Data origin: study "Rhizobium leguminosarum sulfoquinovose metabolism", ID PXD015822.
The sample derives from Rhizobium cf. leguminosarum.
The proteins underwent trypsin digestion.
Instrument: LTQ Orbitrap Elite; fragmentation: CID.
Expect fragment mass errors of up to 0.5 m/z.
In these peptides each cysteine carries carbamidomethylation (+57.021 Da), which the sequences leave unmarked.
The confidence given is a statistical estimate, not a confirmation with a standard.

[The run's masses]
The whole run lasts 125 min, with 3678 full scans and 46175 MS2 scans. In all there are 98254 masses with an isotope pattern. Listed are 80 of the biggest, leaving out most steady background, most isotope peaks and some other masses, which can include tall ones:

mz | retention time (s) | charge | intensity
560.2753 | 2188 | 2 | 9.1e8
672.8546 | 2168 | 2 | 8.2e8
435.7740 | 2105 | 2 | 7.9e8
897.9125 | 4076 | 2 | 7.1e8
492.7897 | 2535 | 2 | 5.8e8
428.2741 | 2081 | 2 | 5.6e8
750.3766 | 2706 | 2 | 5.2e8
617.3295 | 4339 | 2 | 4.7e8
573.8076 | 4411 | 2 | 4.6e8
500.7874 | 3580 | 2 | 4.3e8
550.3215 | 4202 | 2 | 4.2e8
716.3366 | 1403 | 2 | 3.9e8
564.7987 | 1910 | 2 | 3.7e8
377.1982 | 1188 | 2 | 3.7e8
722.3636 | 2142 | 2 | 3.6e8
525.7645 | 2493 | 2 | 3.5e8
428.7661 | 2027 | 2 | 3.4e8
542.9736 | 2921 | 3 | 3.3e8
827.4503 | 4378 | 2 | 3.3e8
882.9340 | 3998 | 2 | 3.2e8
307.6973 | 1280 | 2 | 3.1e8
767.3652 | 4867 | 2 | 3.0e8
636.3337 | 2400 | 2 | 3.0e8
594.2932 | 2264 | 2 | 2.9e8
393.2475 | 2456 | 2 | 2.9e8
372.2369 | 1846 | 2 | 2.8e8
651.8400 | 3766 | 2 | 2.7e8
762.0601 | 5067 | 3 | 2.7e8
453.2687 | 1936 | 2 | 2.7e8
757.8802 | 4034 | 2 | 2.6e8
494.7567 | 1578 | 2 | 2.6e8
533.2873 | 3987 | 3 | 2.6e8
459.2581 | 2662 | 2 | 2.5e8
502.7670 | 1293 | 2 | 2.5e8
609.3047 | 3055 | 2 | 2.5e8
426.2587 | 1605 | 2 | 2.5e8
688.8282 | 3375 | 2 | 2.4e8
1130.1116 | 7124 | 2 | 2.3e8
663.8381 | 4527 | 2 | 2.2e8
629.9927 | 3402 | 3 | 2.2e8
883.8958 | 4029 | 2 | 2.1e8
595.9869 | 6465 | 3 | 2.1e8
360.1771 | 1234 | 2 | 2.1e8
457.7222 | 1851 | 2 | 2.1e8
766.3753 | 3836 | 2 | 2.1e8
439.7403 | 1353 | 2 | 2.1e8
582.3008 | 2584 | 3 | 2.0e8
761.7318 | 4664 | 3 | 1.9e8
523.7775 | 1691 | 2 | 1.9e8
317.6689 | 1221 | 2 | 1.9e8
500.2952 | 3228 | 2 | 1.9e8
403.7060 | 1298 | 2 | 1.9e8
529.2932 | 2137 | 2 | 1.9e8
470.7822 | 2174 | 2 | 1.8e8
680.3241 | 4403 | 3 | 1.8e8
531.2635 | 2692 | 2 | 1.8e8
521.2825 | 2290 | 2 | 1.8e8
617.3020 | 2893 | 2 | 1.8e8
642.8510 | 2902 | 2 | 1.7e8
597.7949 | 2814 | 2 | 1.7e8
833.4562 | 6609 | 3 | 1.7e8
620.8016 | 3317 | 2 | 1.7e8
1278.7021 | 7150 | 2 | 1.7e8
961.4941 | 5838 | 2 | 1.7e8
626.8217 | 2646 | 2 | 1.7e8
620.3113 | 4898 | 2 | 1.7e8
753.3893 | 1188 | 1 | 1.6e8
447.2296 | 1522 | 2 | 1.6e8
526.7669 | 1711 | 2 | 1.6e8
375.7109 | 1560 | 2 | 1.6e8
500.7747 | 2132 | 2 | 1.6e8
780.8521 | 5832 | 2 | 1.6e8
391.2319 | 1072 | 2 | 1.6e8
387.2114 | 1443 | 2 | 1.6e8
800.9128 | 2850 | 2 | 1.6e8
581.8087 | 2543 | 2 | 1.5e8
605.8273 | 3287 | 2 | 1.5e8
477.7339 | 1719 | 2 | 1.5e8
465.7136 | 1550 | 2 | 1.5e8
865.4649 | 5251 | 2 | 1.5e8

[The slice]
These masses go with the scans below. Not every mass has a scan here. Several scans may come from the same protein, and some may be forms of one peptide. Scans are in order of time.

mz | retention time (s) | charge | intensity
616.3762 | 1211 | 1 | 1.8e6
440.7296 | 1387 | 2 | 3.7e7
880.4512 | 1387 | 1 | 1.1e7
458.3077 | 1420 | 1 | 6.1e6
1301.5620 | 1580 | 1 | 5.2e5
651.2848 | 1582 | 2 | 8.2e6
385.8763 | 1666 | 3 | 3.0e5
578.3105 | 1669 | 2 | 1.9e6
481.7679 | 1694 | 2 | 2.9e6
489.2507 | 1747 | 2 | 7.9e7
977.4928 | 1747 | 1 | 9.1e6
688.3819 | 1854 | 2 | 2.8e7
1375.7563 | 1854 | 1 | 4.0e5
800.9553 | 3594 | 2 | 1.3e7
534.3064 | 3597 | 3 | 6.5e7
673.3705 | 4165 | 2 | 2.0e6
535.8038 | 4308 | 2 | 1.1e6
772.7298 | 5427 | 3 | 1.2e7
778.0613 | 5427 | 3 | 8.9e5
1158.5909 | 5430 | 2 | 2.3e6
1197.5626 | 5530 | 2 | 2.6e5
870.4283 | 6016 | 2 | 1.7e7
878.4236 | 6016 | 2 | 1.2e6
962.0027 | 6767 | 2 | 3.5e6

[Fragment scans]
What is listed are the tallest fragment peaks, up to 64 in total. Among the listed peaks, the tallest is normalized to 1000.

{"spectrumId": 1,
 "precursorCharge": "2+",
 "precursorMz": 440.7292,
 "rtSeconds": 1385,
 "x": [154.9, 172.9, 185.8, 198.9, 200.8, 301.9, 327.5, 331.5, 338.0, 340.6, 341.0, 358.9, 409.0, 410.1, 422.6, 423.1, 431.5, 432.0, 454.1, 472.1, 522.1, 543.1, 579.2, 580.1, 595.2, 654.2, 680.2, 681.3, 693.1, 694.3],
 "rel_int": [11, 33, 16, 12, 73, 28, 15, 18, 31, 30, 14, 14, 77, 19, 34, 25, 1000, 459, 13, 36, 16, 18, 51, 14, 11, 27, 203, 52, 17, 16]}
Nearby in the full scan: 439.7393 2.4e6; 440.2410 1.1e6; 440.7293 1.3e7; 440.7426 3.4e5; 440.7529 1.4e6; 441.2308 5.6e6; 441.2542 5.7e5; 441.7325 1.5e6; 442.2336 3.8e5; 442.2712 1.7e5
Peaks accounted for: 431.5 [precursor-H2O²⁺], 680.2 [y6], 409.0 [y3], 200.8 [b2], 681.3 [y6 iso1], 579.2 [y5], 472.1 [b5], 172.9 [a2], 338.0 [y2], 340.6 [y6²⁺], 301.9 [b3], 410.1 [y3 iso1], 543.1 [b6], 580.1 [y5 iso1]
Matches: {"AETGIAYR": "99%"}

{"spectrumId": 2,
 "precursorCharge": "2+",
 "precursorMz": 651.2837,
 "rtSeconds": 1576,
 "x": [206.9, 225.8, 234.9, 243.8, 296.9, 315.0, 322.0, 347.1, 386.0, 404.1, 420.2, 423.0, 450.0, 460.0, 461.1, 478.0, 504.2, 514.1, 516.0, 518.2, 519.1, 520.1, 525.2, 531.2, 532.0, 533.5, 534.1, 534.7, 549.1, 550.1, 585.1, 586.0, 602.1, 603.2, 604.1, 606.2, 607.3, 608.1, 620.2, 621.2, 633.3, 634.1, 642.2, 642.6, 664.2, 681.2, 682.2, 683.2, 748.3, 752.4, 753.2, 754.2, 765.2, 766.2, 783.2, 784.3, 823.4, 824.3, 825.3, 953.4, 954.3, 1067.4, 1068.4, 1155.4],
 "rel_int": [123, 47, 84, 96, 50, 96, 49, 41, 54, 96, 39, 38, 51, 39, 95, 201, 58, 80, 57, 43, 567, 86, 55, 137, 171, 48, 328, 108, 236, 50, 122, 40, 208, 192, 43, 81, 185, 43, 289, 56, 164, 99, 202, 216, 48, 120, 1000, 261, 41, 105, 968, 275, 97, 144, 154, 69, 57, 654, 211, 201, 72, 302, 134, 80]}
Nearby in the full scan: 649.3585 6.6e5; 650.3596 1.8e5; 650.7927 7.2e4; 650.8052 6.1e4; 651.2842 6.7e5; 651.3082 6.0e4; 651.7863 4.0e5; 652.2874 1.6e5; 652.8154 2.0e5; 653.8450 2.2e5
Peaks accounted for: 682.2 [y6], 753.2 [y7], 824.3 [y8], 519.1 [y5], 534.1 [y10²⁺], 1067.4 [y10], 620.2 [b6], 754.2 [y7 iso1], 683.2 [y6 iso1], 549.1 [b5], 825.3 [y8 iso1], 602.1 [b6-H2O], 642.2 [precursor-H2O²⁺], 478.0 [b4], 953.4 [y9], 532.0 [b5-NH3], 783.2 [b7], 766.2 [b7-NH3], 531.2 [b5-H2O], 1068.4 [y10 iso1], 206.9 [a2], 765.2 [b7-H2O], 404.1 [y4], 461.1 [b4-NH3], 520.1 [y5 iso1], 234.9 [b2], 1155.4 [b11], 954.3 [y9 iso1], 784.3 [b7 iso1], 621.2 [b6 iso1], 525.2 [y10-H2O²⁺], 386.0 [y4-H2O], 450.0 [a4], 550.1 [b5 iso1], 664.2 [y6-H2O], 347.1 [y3], 460.0 [b4-H2O]
Matches: {"SFNEAAYN(deam)GAEK": "95%"}

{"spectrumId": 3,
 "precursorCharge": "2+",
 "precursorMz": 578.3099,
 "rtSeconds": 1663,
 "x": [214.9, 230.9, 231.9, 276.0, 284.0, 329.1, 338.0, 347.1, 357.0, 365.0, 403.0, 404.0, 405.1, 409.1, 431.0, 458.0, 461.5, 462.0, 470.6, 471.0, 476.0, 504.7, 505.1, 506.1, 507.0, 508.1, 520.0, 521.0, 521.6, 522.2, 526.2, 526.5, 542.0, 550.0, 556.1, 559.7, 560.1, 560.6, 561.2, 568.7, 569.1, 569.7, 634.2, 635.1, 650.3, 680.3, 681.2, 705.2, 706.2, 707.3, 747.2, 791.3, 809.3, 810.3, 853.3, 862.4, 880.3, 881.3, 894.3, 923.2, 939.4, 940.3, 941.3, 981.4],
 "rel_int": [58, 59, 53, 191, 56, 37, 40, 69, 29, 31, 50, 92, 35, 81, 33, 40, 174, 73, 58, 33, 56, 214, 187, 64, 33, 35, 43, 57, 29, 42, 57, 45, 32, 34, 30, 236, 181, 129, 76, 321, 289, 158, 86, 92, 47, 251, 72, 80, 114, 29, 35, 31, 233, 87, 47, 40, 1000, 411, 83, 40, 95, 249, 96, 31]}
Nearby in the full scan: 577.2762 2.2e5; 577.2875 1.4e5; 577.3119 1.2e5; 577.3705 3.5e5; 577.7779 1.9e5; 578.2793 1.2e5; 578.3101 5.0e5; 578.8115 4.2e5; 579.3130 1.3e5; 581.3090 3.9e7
Relative to scan 1, this peptide measures about 275.16 Da heavier. The peaks in common include that scan's y2, y3 and y6. Moved by the same mass: scan 1's b2 to 476.0 (b4 here), b5 to 747.2 (b7 here).
Peaks accounted for: 880.3 [y8], 881.3 [y8 iso1], 569.1 [precursor-H2O²⁺], 680.3 [y6], 809.3 [y7], 504.7 [y9²⁺], 276.0 [b2], 560.1 [b5-NH3], 810.3 [y7 iso1], 634.2 [b6], 409.1 [y3], 681.2 [y6 iso1], 347.1 [b3], 476.0 [b4], 522.2 [y4], 862.4 [y8-H2O], 338.0 [y2], 329.1 [b3-H2O], 747.2 [b7], 981.4 [b9], 791.3 [y7-H2O]
Matches: {"FKAETGIAYR": "99%"}

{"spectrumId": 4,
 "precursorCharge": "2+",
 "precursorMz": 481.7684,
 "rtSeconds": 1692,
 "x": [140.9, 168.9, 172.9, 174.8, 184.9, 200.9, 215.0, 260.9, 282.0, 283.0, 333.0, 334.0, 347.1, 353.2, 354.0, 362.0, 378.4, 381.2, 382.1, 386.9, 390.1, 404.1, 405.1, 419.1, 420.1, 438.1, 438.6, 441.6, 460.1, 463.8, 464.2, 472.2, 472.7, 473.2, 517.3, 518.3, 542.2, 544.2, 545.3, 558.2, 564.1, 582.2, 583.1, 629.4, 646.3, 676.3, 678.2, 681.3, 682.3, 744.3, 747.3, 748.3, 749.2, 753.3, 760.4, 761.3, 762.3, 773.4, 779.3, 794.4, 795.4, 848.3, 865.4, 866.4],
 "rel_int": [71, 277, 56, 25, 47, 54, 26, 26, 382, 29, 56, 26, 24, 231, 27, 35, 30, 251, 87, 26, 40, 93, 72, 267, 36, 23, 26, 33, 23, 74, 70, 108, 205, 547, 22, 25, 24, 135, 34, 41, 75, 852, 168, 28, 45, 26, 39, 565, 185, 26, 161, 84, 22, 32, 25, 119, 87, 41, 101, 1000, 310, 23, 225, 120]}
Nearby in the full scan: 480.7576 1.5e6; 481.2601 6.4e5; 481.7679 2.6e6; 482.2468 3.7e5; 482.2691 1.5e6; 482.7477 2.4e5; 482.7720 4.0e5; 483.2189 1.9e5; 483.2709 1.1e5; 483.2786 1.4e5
Peaks accounted for: 794.4 [y8], 582.2 [y6], 681.3 [y7], 473.2 [precursor-H2O²⁺], 282.0 [b3], 795.4 [y8 iso1], 168.9 [b2], 419.1 [y5], 381.2 [b4], 353.2 [a4], 865.4 [y9], 682.3 [y7 iso1], 583.1 [y6 iso1], 544.2 [b5], 866.4 [y9 iso1], 382.1 [b4 iso1], 564.1 [y6-H2O], 420.1 [y5 iso1], 362.0 [y4], 545.3 [b5 iso1]
Matches: {"PALVYGTGGK": "99%"}

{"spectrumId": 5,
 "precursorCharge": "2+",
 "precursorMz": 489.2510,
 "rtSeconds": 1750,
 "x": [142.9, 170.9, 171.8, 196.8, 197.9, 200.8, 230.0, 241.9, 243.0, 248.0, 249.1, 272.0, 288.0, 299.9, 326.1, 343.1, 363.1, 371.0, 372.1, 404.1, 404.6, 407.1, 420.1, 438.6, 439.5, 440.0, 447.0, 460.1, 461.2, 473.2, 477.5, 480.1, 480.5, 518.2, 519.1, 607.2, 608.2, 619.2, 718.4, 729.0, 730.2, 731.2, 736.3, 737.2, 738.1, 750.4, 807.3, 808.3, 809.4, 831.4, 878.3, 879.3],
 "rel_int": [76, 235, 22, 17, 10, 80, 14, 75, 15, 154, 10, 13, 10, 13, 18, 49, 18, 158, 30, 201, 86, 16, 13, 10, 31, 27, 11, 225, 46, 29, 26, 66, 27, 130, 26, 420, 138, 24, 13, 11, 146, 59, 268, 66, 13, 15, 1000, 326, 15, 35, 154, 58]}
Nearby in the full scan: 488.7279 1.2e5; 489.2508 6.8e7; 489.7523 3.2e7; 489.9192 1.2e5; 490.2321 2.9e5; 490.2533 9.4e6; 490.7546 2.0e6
Peaks accounted for: 807.3 [y7], 607.2 [y5], 808.3 [y7 iso1], 736.3 [y6], 170.9 [b2], 460.1 [y4], 404.1 [y7²⁺], 371.0 [b4], 248.0 [y2], 878.3 [y8], 730.2 [b7], 608.2 [y5 iso1], 518.2 [b5], 142.9 [a2], 241.9 [b3], 737.2 [y6 iso1], 480.1 [precursor-H2O²⁺], 731.2 [b7 iso1], 879.3 [y8 iso1], 343.1 [a4], 461.2 [y4 iso1], 831.4 [b8], 439.5 [y8²⁺], 372.1 [b4 iso1], 519.1 [b5 iso1]
Matches: {"VAAEFPDTK": "99%"}

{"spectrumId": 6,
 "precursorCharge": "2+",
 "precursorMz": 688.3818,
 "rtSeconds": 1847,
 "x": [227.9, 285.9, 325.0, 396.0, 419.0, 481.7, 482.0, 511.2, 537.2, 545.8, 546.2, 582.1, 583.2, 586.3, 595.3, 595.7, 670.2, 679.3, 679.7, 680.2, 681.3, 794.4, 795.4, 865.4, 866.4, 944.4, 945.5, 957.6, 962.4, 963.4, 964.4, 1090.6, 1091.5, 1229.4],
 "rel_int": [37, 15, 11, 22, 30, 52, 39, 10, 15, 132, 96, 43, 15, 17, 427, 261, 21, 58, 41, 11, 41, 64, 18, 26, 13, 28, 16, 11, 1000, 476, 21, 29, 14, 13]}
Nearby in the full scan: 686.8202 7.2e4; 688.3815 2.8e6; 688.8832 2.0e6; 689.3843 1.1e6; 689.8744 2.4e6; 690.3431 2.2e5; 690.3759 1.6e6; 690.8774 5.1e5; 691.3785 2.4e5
Relative to scan 4, this peptide measures about 413.23 Da heavier. The peaks in common include scan 4's y5, y7 and y9.
Peaks accounted for: 962.4 [y10], 963.4 [y10 iso1], 595.3 [y12²⁺], 545.8 [y11²⁺], 679.3 [precursor-H2O²⁺], 481.7 [y10²⁺], 681.3 [y7], 419.0 [y5], 1090.6 [y11], 944.4 [y10-H2O], 865.4 [y9], 396.0 [b4-H2O], 945.5 [y10-H2O iso1], 1091.5 [y11 iso1], 866.4 [y9 iso1], 511.2 [b5]
Matches: {"ADVKPALVYGTGGK": "99%"}

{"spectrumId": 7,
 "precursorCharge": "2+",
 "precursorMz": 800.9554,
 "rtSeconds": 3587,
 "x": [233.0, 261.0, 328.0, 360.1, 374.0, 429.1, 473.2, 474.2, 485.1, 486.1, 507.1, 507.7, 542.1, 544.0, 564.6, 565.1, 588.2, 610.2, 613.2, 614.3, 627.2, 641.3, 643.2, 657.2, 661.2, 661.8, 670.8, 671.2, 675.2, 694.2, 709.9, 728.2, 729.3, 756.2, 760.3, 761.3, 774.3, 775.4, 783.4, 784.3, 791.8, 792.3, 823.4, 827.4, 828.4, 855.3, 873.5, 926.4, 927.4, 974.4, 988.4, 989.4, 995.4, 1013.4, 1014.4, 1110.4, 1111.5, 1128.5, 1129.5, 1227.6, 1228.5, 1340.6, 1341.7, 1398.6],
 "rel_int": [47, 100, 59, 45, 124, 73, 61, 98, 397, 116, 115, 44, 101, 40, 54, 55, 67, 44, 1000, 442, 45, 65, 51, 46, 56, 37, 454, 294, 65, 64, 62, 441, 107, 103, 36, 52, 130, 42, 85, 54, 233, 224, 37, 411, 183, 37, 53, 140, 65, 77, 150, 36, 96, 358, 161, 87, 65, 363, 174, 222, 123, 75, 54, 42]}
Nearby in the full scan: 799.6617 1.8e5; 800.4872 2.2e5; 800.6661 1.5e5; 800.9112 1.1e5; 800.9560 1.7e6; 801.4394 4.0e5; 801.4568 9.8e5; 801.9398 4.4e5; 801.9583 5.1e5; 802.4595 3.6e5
Peaks accounted for: 613.2 [y5], 670.8 [y12²⁺], 614.3 [y5 iso1], 728.2 [y6], 827.4 [y7], 485.1 [y4], 1128.5 [y10], 1013.4 [y9], 791.8 [precursor-H2O²⁺], 1227.6 [y11], 828.4 [y7 iso1], 1129.5 [y10 iso1], 1014.4 [y9 iso1], 988.4 [b9], 926.4 [y8], 774.3 [b7], 374.0 [b3], 1228.5 [y11 iso1], 486.1 [y4 iso1], 507.1 [y9²⁺], 729.3 [y6 iso1], 756.2 [b7-H2O], 261.0 [b2], 995.4 [y9-H2O], 1110.4 [y10-H2O], 1340.6 [y12], 588.2 [b5], 927.4 [y8 iso1], 675.2 [b6], 473.2 [b4], 1341.7 [y12 iso1], 564.6 [y10²⁺], 873.5 [b8], 233.0 [a2], 657.2 [b6-H2O], 775.4 [b7 iso1], 1398.6 [a13], 661.8 [y12-H2O²⁺], 855.3 [b8-H2O], 989.4 [b9 iso1]
Matches: {"FIIVDSVVDKPNVR": "99%"}

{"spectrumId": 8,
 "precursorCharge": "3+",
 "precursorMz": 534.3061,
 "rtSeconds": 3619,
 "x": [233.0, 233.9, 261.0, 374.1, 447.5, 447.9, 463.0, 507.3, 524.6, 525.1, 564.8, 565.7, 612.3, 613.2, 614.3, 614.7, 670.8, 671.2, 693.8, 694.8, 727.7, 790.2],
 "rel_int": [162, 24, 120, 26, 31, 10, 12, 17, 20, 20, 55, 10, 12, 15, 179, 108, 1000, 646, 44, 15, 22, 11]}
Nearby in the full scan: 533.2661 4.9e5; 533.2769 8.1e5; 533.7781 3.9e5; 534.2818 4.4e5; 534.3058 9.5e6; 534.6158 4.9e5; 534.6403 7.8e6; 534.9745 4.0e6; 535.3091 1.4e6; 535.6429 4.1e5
Same neutral mass as scan 7, at another charge. Shared peaks include that scan's b2, b3, y10²⁺ and y12²⁺.
Peaks accounted for: 670.8 [y12²⁺], 614.3 [y11²⁺], 233.0 [a2], 261.0 [b2], 564.8 [y10²⁺], 447.5 [y12³⁺], 374.1 [b3], 727.7 [y13²⁺]
Matches: {"FIIVDSVVDKPNVR": "90%"}

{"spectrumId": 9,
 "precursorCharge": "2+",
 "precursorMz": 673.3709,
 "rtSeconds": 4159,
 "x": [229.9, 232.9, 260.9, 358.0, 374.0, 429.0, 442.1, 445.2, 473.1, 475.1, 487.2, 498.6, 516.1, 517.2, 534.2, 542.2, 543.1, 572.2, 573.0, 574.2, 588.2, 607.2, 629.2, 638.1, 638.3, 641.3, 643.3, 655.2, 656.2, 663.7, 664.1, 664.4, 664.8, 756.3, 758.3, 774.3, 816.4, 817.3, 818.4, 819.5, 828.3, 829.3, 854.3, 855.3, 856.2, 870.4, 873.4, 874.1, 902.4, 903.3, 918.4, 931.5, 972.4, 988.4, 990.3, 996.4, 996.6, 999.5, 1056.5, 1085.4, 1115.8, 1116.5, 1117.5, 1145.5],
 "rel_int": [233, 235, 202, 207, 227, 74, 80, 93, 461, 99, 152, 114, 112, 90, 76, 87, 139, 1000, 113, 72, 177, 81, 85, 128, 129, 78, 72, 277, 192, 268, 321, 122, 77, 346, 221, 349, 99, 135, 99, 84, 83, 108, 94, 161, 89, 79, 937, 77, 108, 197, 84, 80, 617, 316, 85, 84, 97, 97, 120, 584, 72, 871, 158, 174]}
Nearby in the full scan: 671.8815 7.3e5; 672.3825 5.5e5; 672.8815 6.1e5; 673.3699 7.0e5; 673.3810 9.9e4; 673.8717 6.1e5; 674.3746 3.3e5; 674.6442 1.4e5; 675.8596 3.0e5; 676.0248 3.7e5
Against scan 7, this peptide measures about 255.17 Da lighter. Recurring here: that scan's b2, b3, b5, b7 and b9. Shifted by that mass: scan 7's y4 to 229.9 (y2 here), y5 to 358.0 (y3 here), y6 to 473.1 (y4 here), y7 to 572.2 (y5 here), y9 to 758.3 (y7 here).
Peaks accounted for: 572.2 [y5], 873.4 [y8 or b8], 1116.5 [b10], 972.4 [y9], 1085.4 [y10], 473.1 [y4], 774.3 [b7], 756.3 [b7-H2O], 664.1 [precursor-H2O²⁺], 988.4 [b9], 229.9 [y2], 374.0 [b3], 758.3 [y7], 358.0 [y3], 260.9 [b2], 588.2 [b5], 855.3 [b8-H2O], 1117.5 [b10 iso1], 573.0 [y5 iso1], 445.2 [a4], 856.2 [b8-H2O iso1], 607.2 [b11²⁺], 534.2 [y10-H2O²⁺]
Matches: {"FIIVDSVVDKPN": "99%"}

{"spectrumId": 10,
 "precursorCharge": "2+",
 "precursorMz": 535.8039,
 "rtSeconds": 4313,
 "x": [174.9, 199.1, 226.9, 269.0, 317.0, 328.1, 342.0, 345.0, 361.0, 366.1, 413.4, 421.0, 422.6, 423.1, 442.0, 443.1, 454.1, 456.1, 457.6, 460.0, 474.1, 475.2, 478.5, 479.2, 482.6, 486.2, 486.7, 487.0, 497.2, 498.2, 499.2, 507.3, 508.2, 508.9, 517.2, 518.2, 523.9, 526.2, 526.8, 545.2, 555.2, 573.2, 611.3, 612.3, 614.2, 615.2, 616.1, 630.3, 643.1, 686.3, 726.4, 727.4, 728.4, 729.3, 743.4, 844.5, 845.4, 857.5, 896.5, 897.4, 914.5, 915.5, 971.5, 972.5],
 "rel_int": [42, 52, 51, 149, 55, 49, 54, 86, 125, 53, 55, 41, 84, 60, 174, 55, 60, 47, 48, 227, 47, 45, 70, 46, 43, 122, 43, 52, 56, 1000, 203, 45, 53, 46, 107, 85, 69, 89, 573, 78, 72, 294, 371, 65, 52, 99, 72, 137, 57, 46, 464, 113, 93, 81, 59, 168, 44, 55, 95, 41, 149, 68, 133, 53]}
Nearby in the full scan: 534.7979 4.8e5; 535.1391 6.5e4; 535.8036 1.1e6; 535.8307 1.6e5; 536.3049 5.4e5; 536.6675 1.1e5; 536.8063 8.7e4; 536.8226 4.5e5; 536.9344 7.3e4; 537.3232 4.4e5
Peaks accounted for: 498.2 [y4], 526.8 [precursor-H2O²⁺], 726.4 [y6], 611.3 [y5], 573.2 [b6], 460.0 [b5], 499.2 [y4 iso1], 442.0 [b5-H2O], 914.5 [y8], 971.5 [y9], 486.2 [y9²⁺], 727.4 [y6 iso1], 896.5 [b9], 345.0 [b4], 545.2 [a6], 555.2 [b6-H2O], 915.5 [y8 iso1], 612.3 [y5 iso1], 317.0 [a4], 443.1 [b5-H2O iso1], 857.5 [y7], 972.5 [y9 iso1], 174.9 [y1]
Matches: {"VGGMDIPLIR": "99%"}

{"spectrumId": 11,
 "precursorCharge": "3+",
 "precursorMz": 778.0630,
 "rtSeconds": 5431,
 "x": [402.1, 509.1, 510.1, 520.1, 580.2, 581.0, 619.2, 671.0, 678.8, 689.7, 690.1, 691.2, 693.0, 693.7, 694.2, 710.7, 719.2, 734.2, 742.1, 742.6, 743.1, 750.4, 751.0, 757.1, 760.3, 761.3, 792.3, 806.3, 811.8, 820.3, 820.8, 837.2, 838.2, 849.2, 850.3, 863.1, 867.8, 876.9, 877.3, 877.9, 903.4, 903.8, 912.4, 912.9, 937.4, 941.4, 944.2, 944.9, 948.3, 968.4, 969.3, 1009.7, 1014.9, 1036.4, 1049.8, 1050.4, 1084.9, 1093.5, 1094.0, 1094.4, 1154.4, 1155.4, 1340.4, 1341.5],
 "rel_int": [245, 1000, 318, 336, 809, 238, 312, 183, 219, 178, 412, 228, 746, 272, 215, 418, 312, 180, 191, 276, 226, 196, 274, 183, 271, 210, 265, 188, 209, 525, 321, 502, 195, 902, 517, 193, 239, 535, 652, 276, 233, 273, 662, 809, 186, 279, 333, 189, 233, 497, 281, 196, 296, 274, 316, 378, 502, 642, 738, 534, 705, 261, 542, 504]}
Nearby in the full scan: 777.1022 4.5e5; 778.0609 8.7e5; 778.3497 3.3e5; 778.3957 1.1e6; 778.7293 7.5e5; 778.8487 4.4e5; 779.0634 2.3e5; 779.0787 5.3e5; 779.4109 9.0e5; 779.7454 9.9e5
Peaks accounted for: 509.1 [y5], 849.2 [y9], 580.2 [y6], 912.9 [b17²⁺], 693.0 [b12²⁺ or y7], 1094.0 [b21²⁺], 877.3 [b16²⁺], 820.3 [b15²⁺], 850.3 [y9 iso1], 1050.4 [b20²⁺], 510.1 [y5 iso1], 1014.9 [y19-H2O²⁺ or b19²⁺], 941.4 [b18²⁺], 742.6 [b13²⁺], 792.3 [y8], 867.8 [b16-H2O²⁺], 581.0 [y6 iso1], 948.3 [y10], 903.4 [b17-H2O²⁺]
Matches: {"SVVYKEEEGSYLVGVLAGM(ox)ASK": "90%"}

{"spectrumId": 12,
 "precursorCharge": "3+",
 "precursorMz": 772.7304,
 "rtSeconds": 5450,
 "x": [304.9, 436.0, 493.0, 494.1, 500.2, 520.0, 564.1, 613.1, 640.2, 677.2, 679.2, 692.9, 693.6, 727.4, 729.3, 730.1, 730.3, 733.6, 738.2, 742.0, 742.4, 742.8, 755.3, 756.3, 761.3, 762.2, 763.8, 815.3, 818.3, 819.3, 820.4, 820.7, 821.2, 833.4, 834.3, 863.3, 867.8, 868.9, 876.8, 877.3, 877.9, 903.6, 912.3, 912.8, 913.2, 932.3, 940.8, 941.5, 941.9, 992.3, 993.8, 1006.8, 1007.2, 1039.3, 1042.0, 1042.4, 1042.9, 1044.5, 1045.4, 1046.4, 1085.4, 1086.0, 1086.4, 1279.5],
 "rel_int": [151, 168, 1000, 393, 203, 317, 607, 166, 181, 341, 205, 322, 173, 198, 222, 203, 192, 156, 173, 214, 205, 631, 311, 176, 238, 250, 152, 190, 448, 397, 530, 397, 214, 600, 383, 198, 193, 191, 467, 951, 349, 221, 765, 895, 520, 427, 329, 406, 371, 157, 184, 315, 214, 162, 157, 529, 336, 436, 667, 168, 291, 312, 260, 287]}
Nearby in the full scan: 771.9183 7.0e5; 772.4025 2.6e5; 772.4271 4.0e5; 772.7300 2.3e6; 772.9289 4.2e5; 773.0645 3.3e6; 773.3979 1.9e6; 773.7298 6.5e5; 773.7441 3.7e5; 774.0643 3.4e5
Compared with scan 11, the neutral mass is about 16.00 Da lighter. Shared peaks include that scan's b13²⁺, b15²⁺, b16²⁺, b17²⁺ and b18²⁺. Shifted by that mass, divided by the ion's charge: scan 11's b20²⁺ to 1042.4, b21²⁺ to 1086.0, y5 to 493.0, y6 to 564.1, y9 to 833.4.
Peaks accounted for: 493.0 [y5], 877.3 [b16²⁺], 912.8 [b17²⁺], 1045.4 [y11], 742.8 [b13²⁺], 564.1 [y6], 833.4 [y9], 820.4 [b15²⁺], 1042.4 [b20²⁺], 818.3 [b7-NH3], 932.3 [y10], 941.5 [b18²⁺], 494.1 [y5 iso1], 834.3 [y9 iso1], 677.2 [y7], 692.9 [b12²⁺], 1086.0 [b21²⁺], 762.2 [b14-NH3²⁺ or b14-H2O²⁺], 903.6 [b17-H2O²⁺], 867.8 [b16-H2O²⁺], 815.3 [y9-H2O], 436.0 [y4], 1046.4 [y11 iso1], 304.9 [y3]
Matches: {"SVVYKEEEGSYLVGVLAGMASK": "90%"}

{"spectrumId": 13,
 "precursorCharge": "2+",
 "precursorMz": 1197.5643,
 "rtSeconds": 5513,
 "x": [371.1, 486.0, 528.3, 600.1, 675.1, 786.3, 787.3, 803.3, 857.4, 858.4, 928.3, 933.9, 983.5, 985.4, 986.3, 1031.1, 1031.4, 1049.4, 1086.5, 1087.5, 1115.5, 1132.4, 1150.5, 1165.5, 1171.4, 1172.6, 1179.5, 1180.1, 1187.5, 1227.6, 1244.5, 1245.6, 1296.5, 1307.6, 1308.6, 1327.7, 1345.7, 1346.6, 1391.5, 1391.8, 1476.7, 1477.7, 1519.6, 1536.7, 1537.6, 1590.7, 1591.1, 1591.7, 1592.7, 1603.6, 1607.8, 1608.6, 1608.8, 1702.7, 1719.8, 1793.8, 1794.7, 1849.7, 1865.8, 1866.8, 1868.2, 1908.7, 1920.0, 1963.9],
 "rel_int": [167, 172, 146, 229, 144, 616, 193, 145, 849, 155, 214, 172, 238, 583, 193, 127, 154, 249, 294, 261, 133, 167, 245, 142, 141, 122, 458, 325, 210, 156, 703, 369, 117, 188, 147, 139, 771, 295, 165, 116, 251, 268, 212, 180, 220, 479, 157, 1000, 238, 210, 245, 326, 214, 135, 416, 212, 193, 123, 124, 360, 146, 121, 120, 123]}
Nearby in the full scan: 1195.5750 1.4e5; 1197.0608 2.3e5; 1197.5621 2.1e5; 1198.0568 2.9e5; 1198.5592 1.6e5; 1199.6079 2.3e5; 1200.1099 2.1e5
Peaks accounted for: 857.4 [y7], 1345.7 [y13], 1244.5 [y12], 786.3 [y6 or b7-NH3], 985.4 [y9], 1590.7 [y15], 1245.6 [y12 iso1], 1346.6 [y13 iso1], 1086.5 [y10], 1477.7 [y14 iso1], 1476.7 [y14], 1607.8 [b16], 928.3 [y8], 1793.8 [b17], 1519.6 [b15-NH3], 1187.5 [y11], 1794.7 [b17 iso1], 986.3 [y9 iso1], 1307.6 [b12], 1536.7 [b15], 933.9 [y17²⁺], 1132.4 [b10-NH3], 371.1 [y3], 1391.5 [b13-NH3], 1227.6 [y12-NH3], 858.4 [y7 iso1], 1031.4 [b9-NH3], 1308.6 [b12 iso1], 528.3 [b5], 803.3 [b7], 1865.8 [y17]
Matches: {"ADIEVFQNMTGTTGAAWNDPVR as its M+1 isotope": "90%"}

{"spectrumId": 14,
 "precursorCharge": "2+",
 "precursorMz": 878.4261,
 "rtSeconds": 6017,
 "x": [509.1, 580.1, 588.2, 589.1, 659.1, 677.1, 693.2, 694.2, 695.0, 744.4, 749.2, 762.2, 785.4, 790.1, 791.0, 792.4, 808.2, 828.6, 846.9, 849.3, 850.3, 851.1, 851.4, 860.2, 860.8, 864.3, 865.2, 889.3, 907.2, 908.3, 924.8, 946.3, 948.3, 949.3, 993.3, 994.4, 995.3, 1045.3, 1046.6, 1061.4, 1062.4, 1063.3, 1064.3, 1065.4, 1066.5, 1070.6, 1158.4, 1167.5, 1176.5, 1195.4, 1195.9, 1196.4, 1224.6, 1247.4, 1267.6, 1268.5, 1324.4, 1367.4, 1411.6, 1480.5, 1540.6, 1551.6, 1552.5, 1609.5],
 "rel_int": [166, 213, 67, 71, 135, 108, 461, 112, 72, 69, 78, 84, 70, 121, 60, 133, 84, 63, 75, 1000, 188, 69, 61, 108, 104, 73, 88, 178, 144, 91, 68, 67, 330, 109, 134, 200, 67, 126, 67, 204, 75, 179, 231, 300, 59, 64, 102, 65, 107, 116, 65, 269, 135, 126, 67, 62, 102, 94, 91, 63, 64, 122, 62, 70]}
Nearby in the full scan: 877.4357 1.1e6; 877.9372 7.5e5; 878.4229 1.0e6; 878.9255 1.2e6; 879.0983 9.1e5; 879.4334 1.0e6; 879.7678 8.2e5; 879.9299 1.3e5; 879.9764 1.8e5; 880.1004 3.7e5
Relative to scan 11, the neutral mass is about 576.33 Da lighter. Recurring here: scan 11's y5, y6, y8, y9 and y10.
Peaks accounted for: 849.3 [y9], 693.2 [y7], 948.3 [y10], 580.1 [y6], 1061.4 [y11], 850.3 [y9 iso1], 1063.3 [b10], 889.3 [b8-H2O], 509.1 [y5], 907.2 [b8], 1224.6 [y12], 792.4 [y8], 1045.3 [b10-H2O], 1247.4 [b12], 790.1 [b7-H2O], 694.2 [y7 iso1], 949.3 [y10 iso1], 677.1 [b6-H2O], 1176.5 [b11], 1158.4 [b11-H2O], 908.3 [b8 iso1], 808.2 [b7], 749.2 [y15²⁺], 1062.4 [y11 iso1], 695.0 [b6], 1609.5 [b16], 946.3 [b9-H2O], 1480.5 [y15-NH3], 791.0 [b7-H2O iso1]
Matches: {"EEEGSYLVGVLAGM(ox)ASK": "99%"}

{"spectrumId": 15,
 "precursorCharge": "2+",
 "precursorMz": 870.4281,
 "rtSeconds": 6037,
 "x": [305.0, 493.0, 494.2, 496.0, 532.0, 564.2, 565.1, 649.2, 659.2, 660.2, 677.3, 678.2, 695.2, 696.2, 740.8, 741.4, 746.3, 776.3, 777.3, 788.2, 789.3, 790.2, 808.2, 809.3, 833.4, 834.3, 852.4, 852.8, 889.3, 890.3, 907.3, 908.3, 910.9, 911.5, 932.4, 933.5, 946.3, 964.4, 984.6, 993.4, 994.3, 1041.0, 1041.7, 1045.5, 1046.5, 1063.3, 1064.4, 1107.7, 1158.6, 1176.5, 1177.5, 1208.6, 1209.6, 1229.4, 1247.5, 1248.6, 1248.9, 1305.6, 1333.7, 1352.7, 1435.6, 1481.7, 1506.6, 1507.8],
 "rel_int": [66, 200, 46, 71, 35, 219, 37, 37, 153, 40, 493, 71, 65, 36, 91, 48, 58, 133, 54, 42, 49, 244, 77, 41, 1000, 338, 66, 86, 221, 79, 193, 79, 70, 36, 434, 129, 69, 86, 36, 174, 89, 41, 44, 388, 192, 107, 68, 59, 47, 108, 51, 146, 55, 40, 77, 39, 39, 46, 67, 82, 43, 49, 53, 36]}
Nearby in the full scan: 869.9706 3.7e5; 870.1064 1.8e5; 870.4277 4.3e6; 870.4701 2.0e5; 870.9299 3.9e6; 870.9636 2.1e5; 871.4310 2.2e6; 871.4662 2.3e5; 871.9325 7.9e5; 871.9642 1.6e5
Relative to scan 14, this peptide measures about 16.00 Da lighter. The peaks in common include that scan's b6, b7, b8, b10, b11 and b12. Moved by the same mass: scan 14's y5 to 493.0, y6 to 564.2, y7 to 677.3, y8 to 776.3, y9 to 833.4.
Peaks accounted for: 833.4 [y9], 677.3 [y7], 932.4 [y10], 1045.5 [y11], 834.3 [y9 iso1], 790.2 [b7-H2O], 889.3 [b8-H2O], 564.2 [y6], 493.0 [y5], 907.3 [b8], 1046.5 [y11 iso1], 659.2 [y7-H2O], 1208.6 [y12], 776.3 [y8], 933.5 [y10 iso1], 1176.5 [b11], 1063.3 [b10], 964.4 [b9], 1352.7 [y14], 908.3 [b8 iso1], 890.3 [b8-H2O iso1], 1247.5 [b12], 808.2 [b7], 678.2 [y7 iso1], 946.3 [b9-H2O], 1064.4 [b10 iso1], 305.0 [y3], 695.2 [b6], 1209.6 [y12 iso1], 777.3 [y8 iso1], 1506.6 [b15], 1177.5 [b11 iso1], 1481.7 [y15], 741.4 [y15²⁺], 1158.6 [b11-H2O], 494.2 [y5 iso1], 1435.6 [b14], 809.3 [b7 iso1], 1229.4 [b12-H2O], 1248.6 [b12 iso1], 565.1 [y6 iso1], 1507.8 [b15 iso1], 696.2 [b6 iso1], 532.0 [b5]
Matches: {"EEEGSYLVGVLAGMASK": "99%"}

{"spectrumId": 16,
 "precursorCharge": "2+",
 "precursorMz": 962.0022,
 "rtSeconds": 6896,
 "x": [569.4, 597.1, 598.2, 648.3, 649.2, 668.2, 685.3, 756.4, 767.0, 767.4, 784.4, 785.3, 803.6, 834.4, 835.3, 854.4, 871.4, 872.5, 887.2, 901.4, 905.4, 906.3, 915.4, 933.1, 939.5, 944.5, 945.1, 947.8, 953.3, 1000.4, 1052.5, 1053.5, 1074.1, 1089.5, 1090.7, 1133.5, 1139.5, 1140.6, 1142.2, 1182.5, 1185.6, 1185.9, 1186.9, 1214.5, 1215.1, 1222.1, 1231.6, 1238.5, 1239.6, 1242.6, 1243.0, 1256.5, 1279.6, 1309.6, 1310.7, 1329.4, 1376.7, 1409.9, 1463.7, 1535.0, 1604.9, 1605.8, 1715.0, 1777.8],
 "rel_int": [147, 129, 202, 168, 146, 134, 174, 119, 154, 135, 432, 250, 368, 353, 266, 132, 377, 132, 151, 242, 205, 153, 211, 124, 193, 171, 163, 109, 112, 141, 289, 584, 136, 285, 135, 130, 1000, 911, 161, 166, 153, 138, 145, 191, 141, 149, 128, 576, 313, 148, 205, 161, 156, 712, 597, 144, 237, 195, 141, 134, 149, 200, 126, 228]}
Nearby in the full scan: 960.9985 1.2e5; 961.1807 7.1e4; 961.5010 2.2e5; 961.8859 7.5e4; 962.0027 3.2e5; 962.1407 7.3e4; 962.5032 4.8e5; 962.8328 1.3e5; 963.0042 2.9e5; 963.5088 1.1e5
Peaks accounted for: 1139.5 [y10], 1140.6 [y10 iso1], 1309.6 [y12], 1310.7 [y12 iso1], 1238.5 [y11], 784.4 [b8], 871.4 [b9], 834.4 [y7], 1239.6 [y11 iso1], 1052.5 [y9], 1089.5 [b11], 785.3 [b8 iso1], 1376.7 [b13], 905.4 [y8], 685.3 [b7], 648.3 [y6], 906.3 [y8 iso1], 1604.9 [y15], 1463.7 [b14], 1090.7 [b11 iso1], 767.4 [b8-NH3], 668.2 [b7-NH3], 872.5 [b9 iso1], 854.4 [b9-NH3], 756.4 [a8]
Matches: {"GFNPVVAVSFAWTSAIEK": "99%"}

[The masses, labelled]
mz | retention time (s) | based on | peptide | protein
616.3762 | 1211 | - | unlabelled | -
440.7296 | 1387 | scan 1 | AETGIAYR | BMP family ABC transporter substrate-binding protein (A0A2Z4YL06)
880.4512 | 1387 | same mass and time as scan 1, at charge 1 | AETGIAYR | BMP family ABC transporter substrate-binding protein (A0A2Z4YL06)
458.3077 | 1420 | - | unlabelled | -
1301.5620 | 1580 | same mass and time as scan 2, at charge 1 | SFNEAAYN(deam)GAEK | BMP family ABC transporter substrate-binding protein (A0A2Z4YL06)
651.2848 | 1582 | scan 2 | SFNEAAYN(deam)GAEK | BMP family ABC transporter substrate-binding protein (A0A2Z4YL06)
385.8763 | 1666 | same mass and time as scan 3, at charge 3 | FKAETGIAYR | BMP family ABC transporter substrate-binding protein (A0A2Z4YL06)
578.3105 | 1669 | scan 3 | FKAETGIAYR | BMP family ABC transporter substrate-binding protein (A0A2Z4YL06)
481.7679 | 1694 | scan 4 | PALVYGTGGK | BMP family ABC transporter substrate-binding protein (A0A2Z4YL06)
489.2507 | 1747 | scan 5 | VAAEFPDTK | BMP family ABC transporter substrate-binding protein (A0A2Z4YL06)
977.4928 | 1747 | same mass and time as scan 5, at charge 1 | VAAEFPDTK | BMP family ABC transporter substrate-binding protein (A0A2Z4YL06)
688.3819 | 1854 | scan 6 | ADVKPALVYGTGGK | BMP family ABC transporter substrate-binding protein (A0A2Z4YL06)
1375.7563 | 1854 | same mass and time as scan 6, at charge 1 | ADVKPALVYGTGGK | BMP family ABC transporter substrate-binding protein (A0A2Z4YL06)
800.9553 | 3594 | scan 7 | FIIVDSVVDKPNVR | BMP family ABC transporter substrate-binding protein (A0A2Z4YL06)
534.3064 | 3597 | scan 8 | FIIVDSVVDKPNVR | BMP family ABC transporter substrate-binding protein (A0A2Z4YL06)
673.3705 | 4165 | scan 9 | FIIVDSVVDKPN | BMP family ABC transporter substrate-binding protein (A0A2Z4YL06)
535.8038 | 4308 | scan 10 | VGGMDIPLIR | BMP family ABC transporter substrate-binding protein (A0A2Z4YL06)
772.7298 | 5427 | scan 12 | SVVYKEEEGSYLVGVLAGMASK | BMP family ABC transporter substrate-binding protein (A0A2Z4YL06)
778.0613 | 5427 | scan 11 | SVVYKEEEGSYLVGVLAGM(ox)ASK | BMP family ABC transporter substrate-binding protein (A0A2Z4YL06)
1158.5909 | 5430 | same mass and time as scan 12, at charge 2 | SVVYKEEEGSYLVGVLAGMASK | BMP family ABC transporter substrate-binding protein (A0A2Z4YL06)
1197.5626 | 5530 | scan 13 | ADIEVFQNMTGTTGAAWNDPVR as its M+1 isotope | BMP family ABC transporter substrate-binding protein (A0A2Z4YL06)
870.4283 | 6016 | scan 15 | EEEGSYLVGVLAGMASK | BMP family ABC transporter substrate-binding protein (A0A2Z4YL06)
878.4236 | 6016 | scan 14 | EEEGSYLVGVLAGM(ox)ASK | BMP family ABC transporter substrate-binding protein (A0A2Z4YL06)
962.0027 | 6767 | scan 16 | GFNPVVAVSFAWTSAIEK | BMP family ABC transporter substrate-binding protein (A0A2Z4YL06)

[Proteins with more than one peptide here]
- Scans 1, 2, 3, 4, 5, 6, 7, 8, 9, 10, 11, 12, 13, 14, 15 and 16: 13 peptides of BMP family ABC transporter substrate-binding protein (DLJ82_3182, A0A2Z4YL06, Rhizobium leguminosarum). These scans cover residues 21-34, 38-59, 80-142, 149-158 and 173-194 of its 330 residues.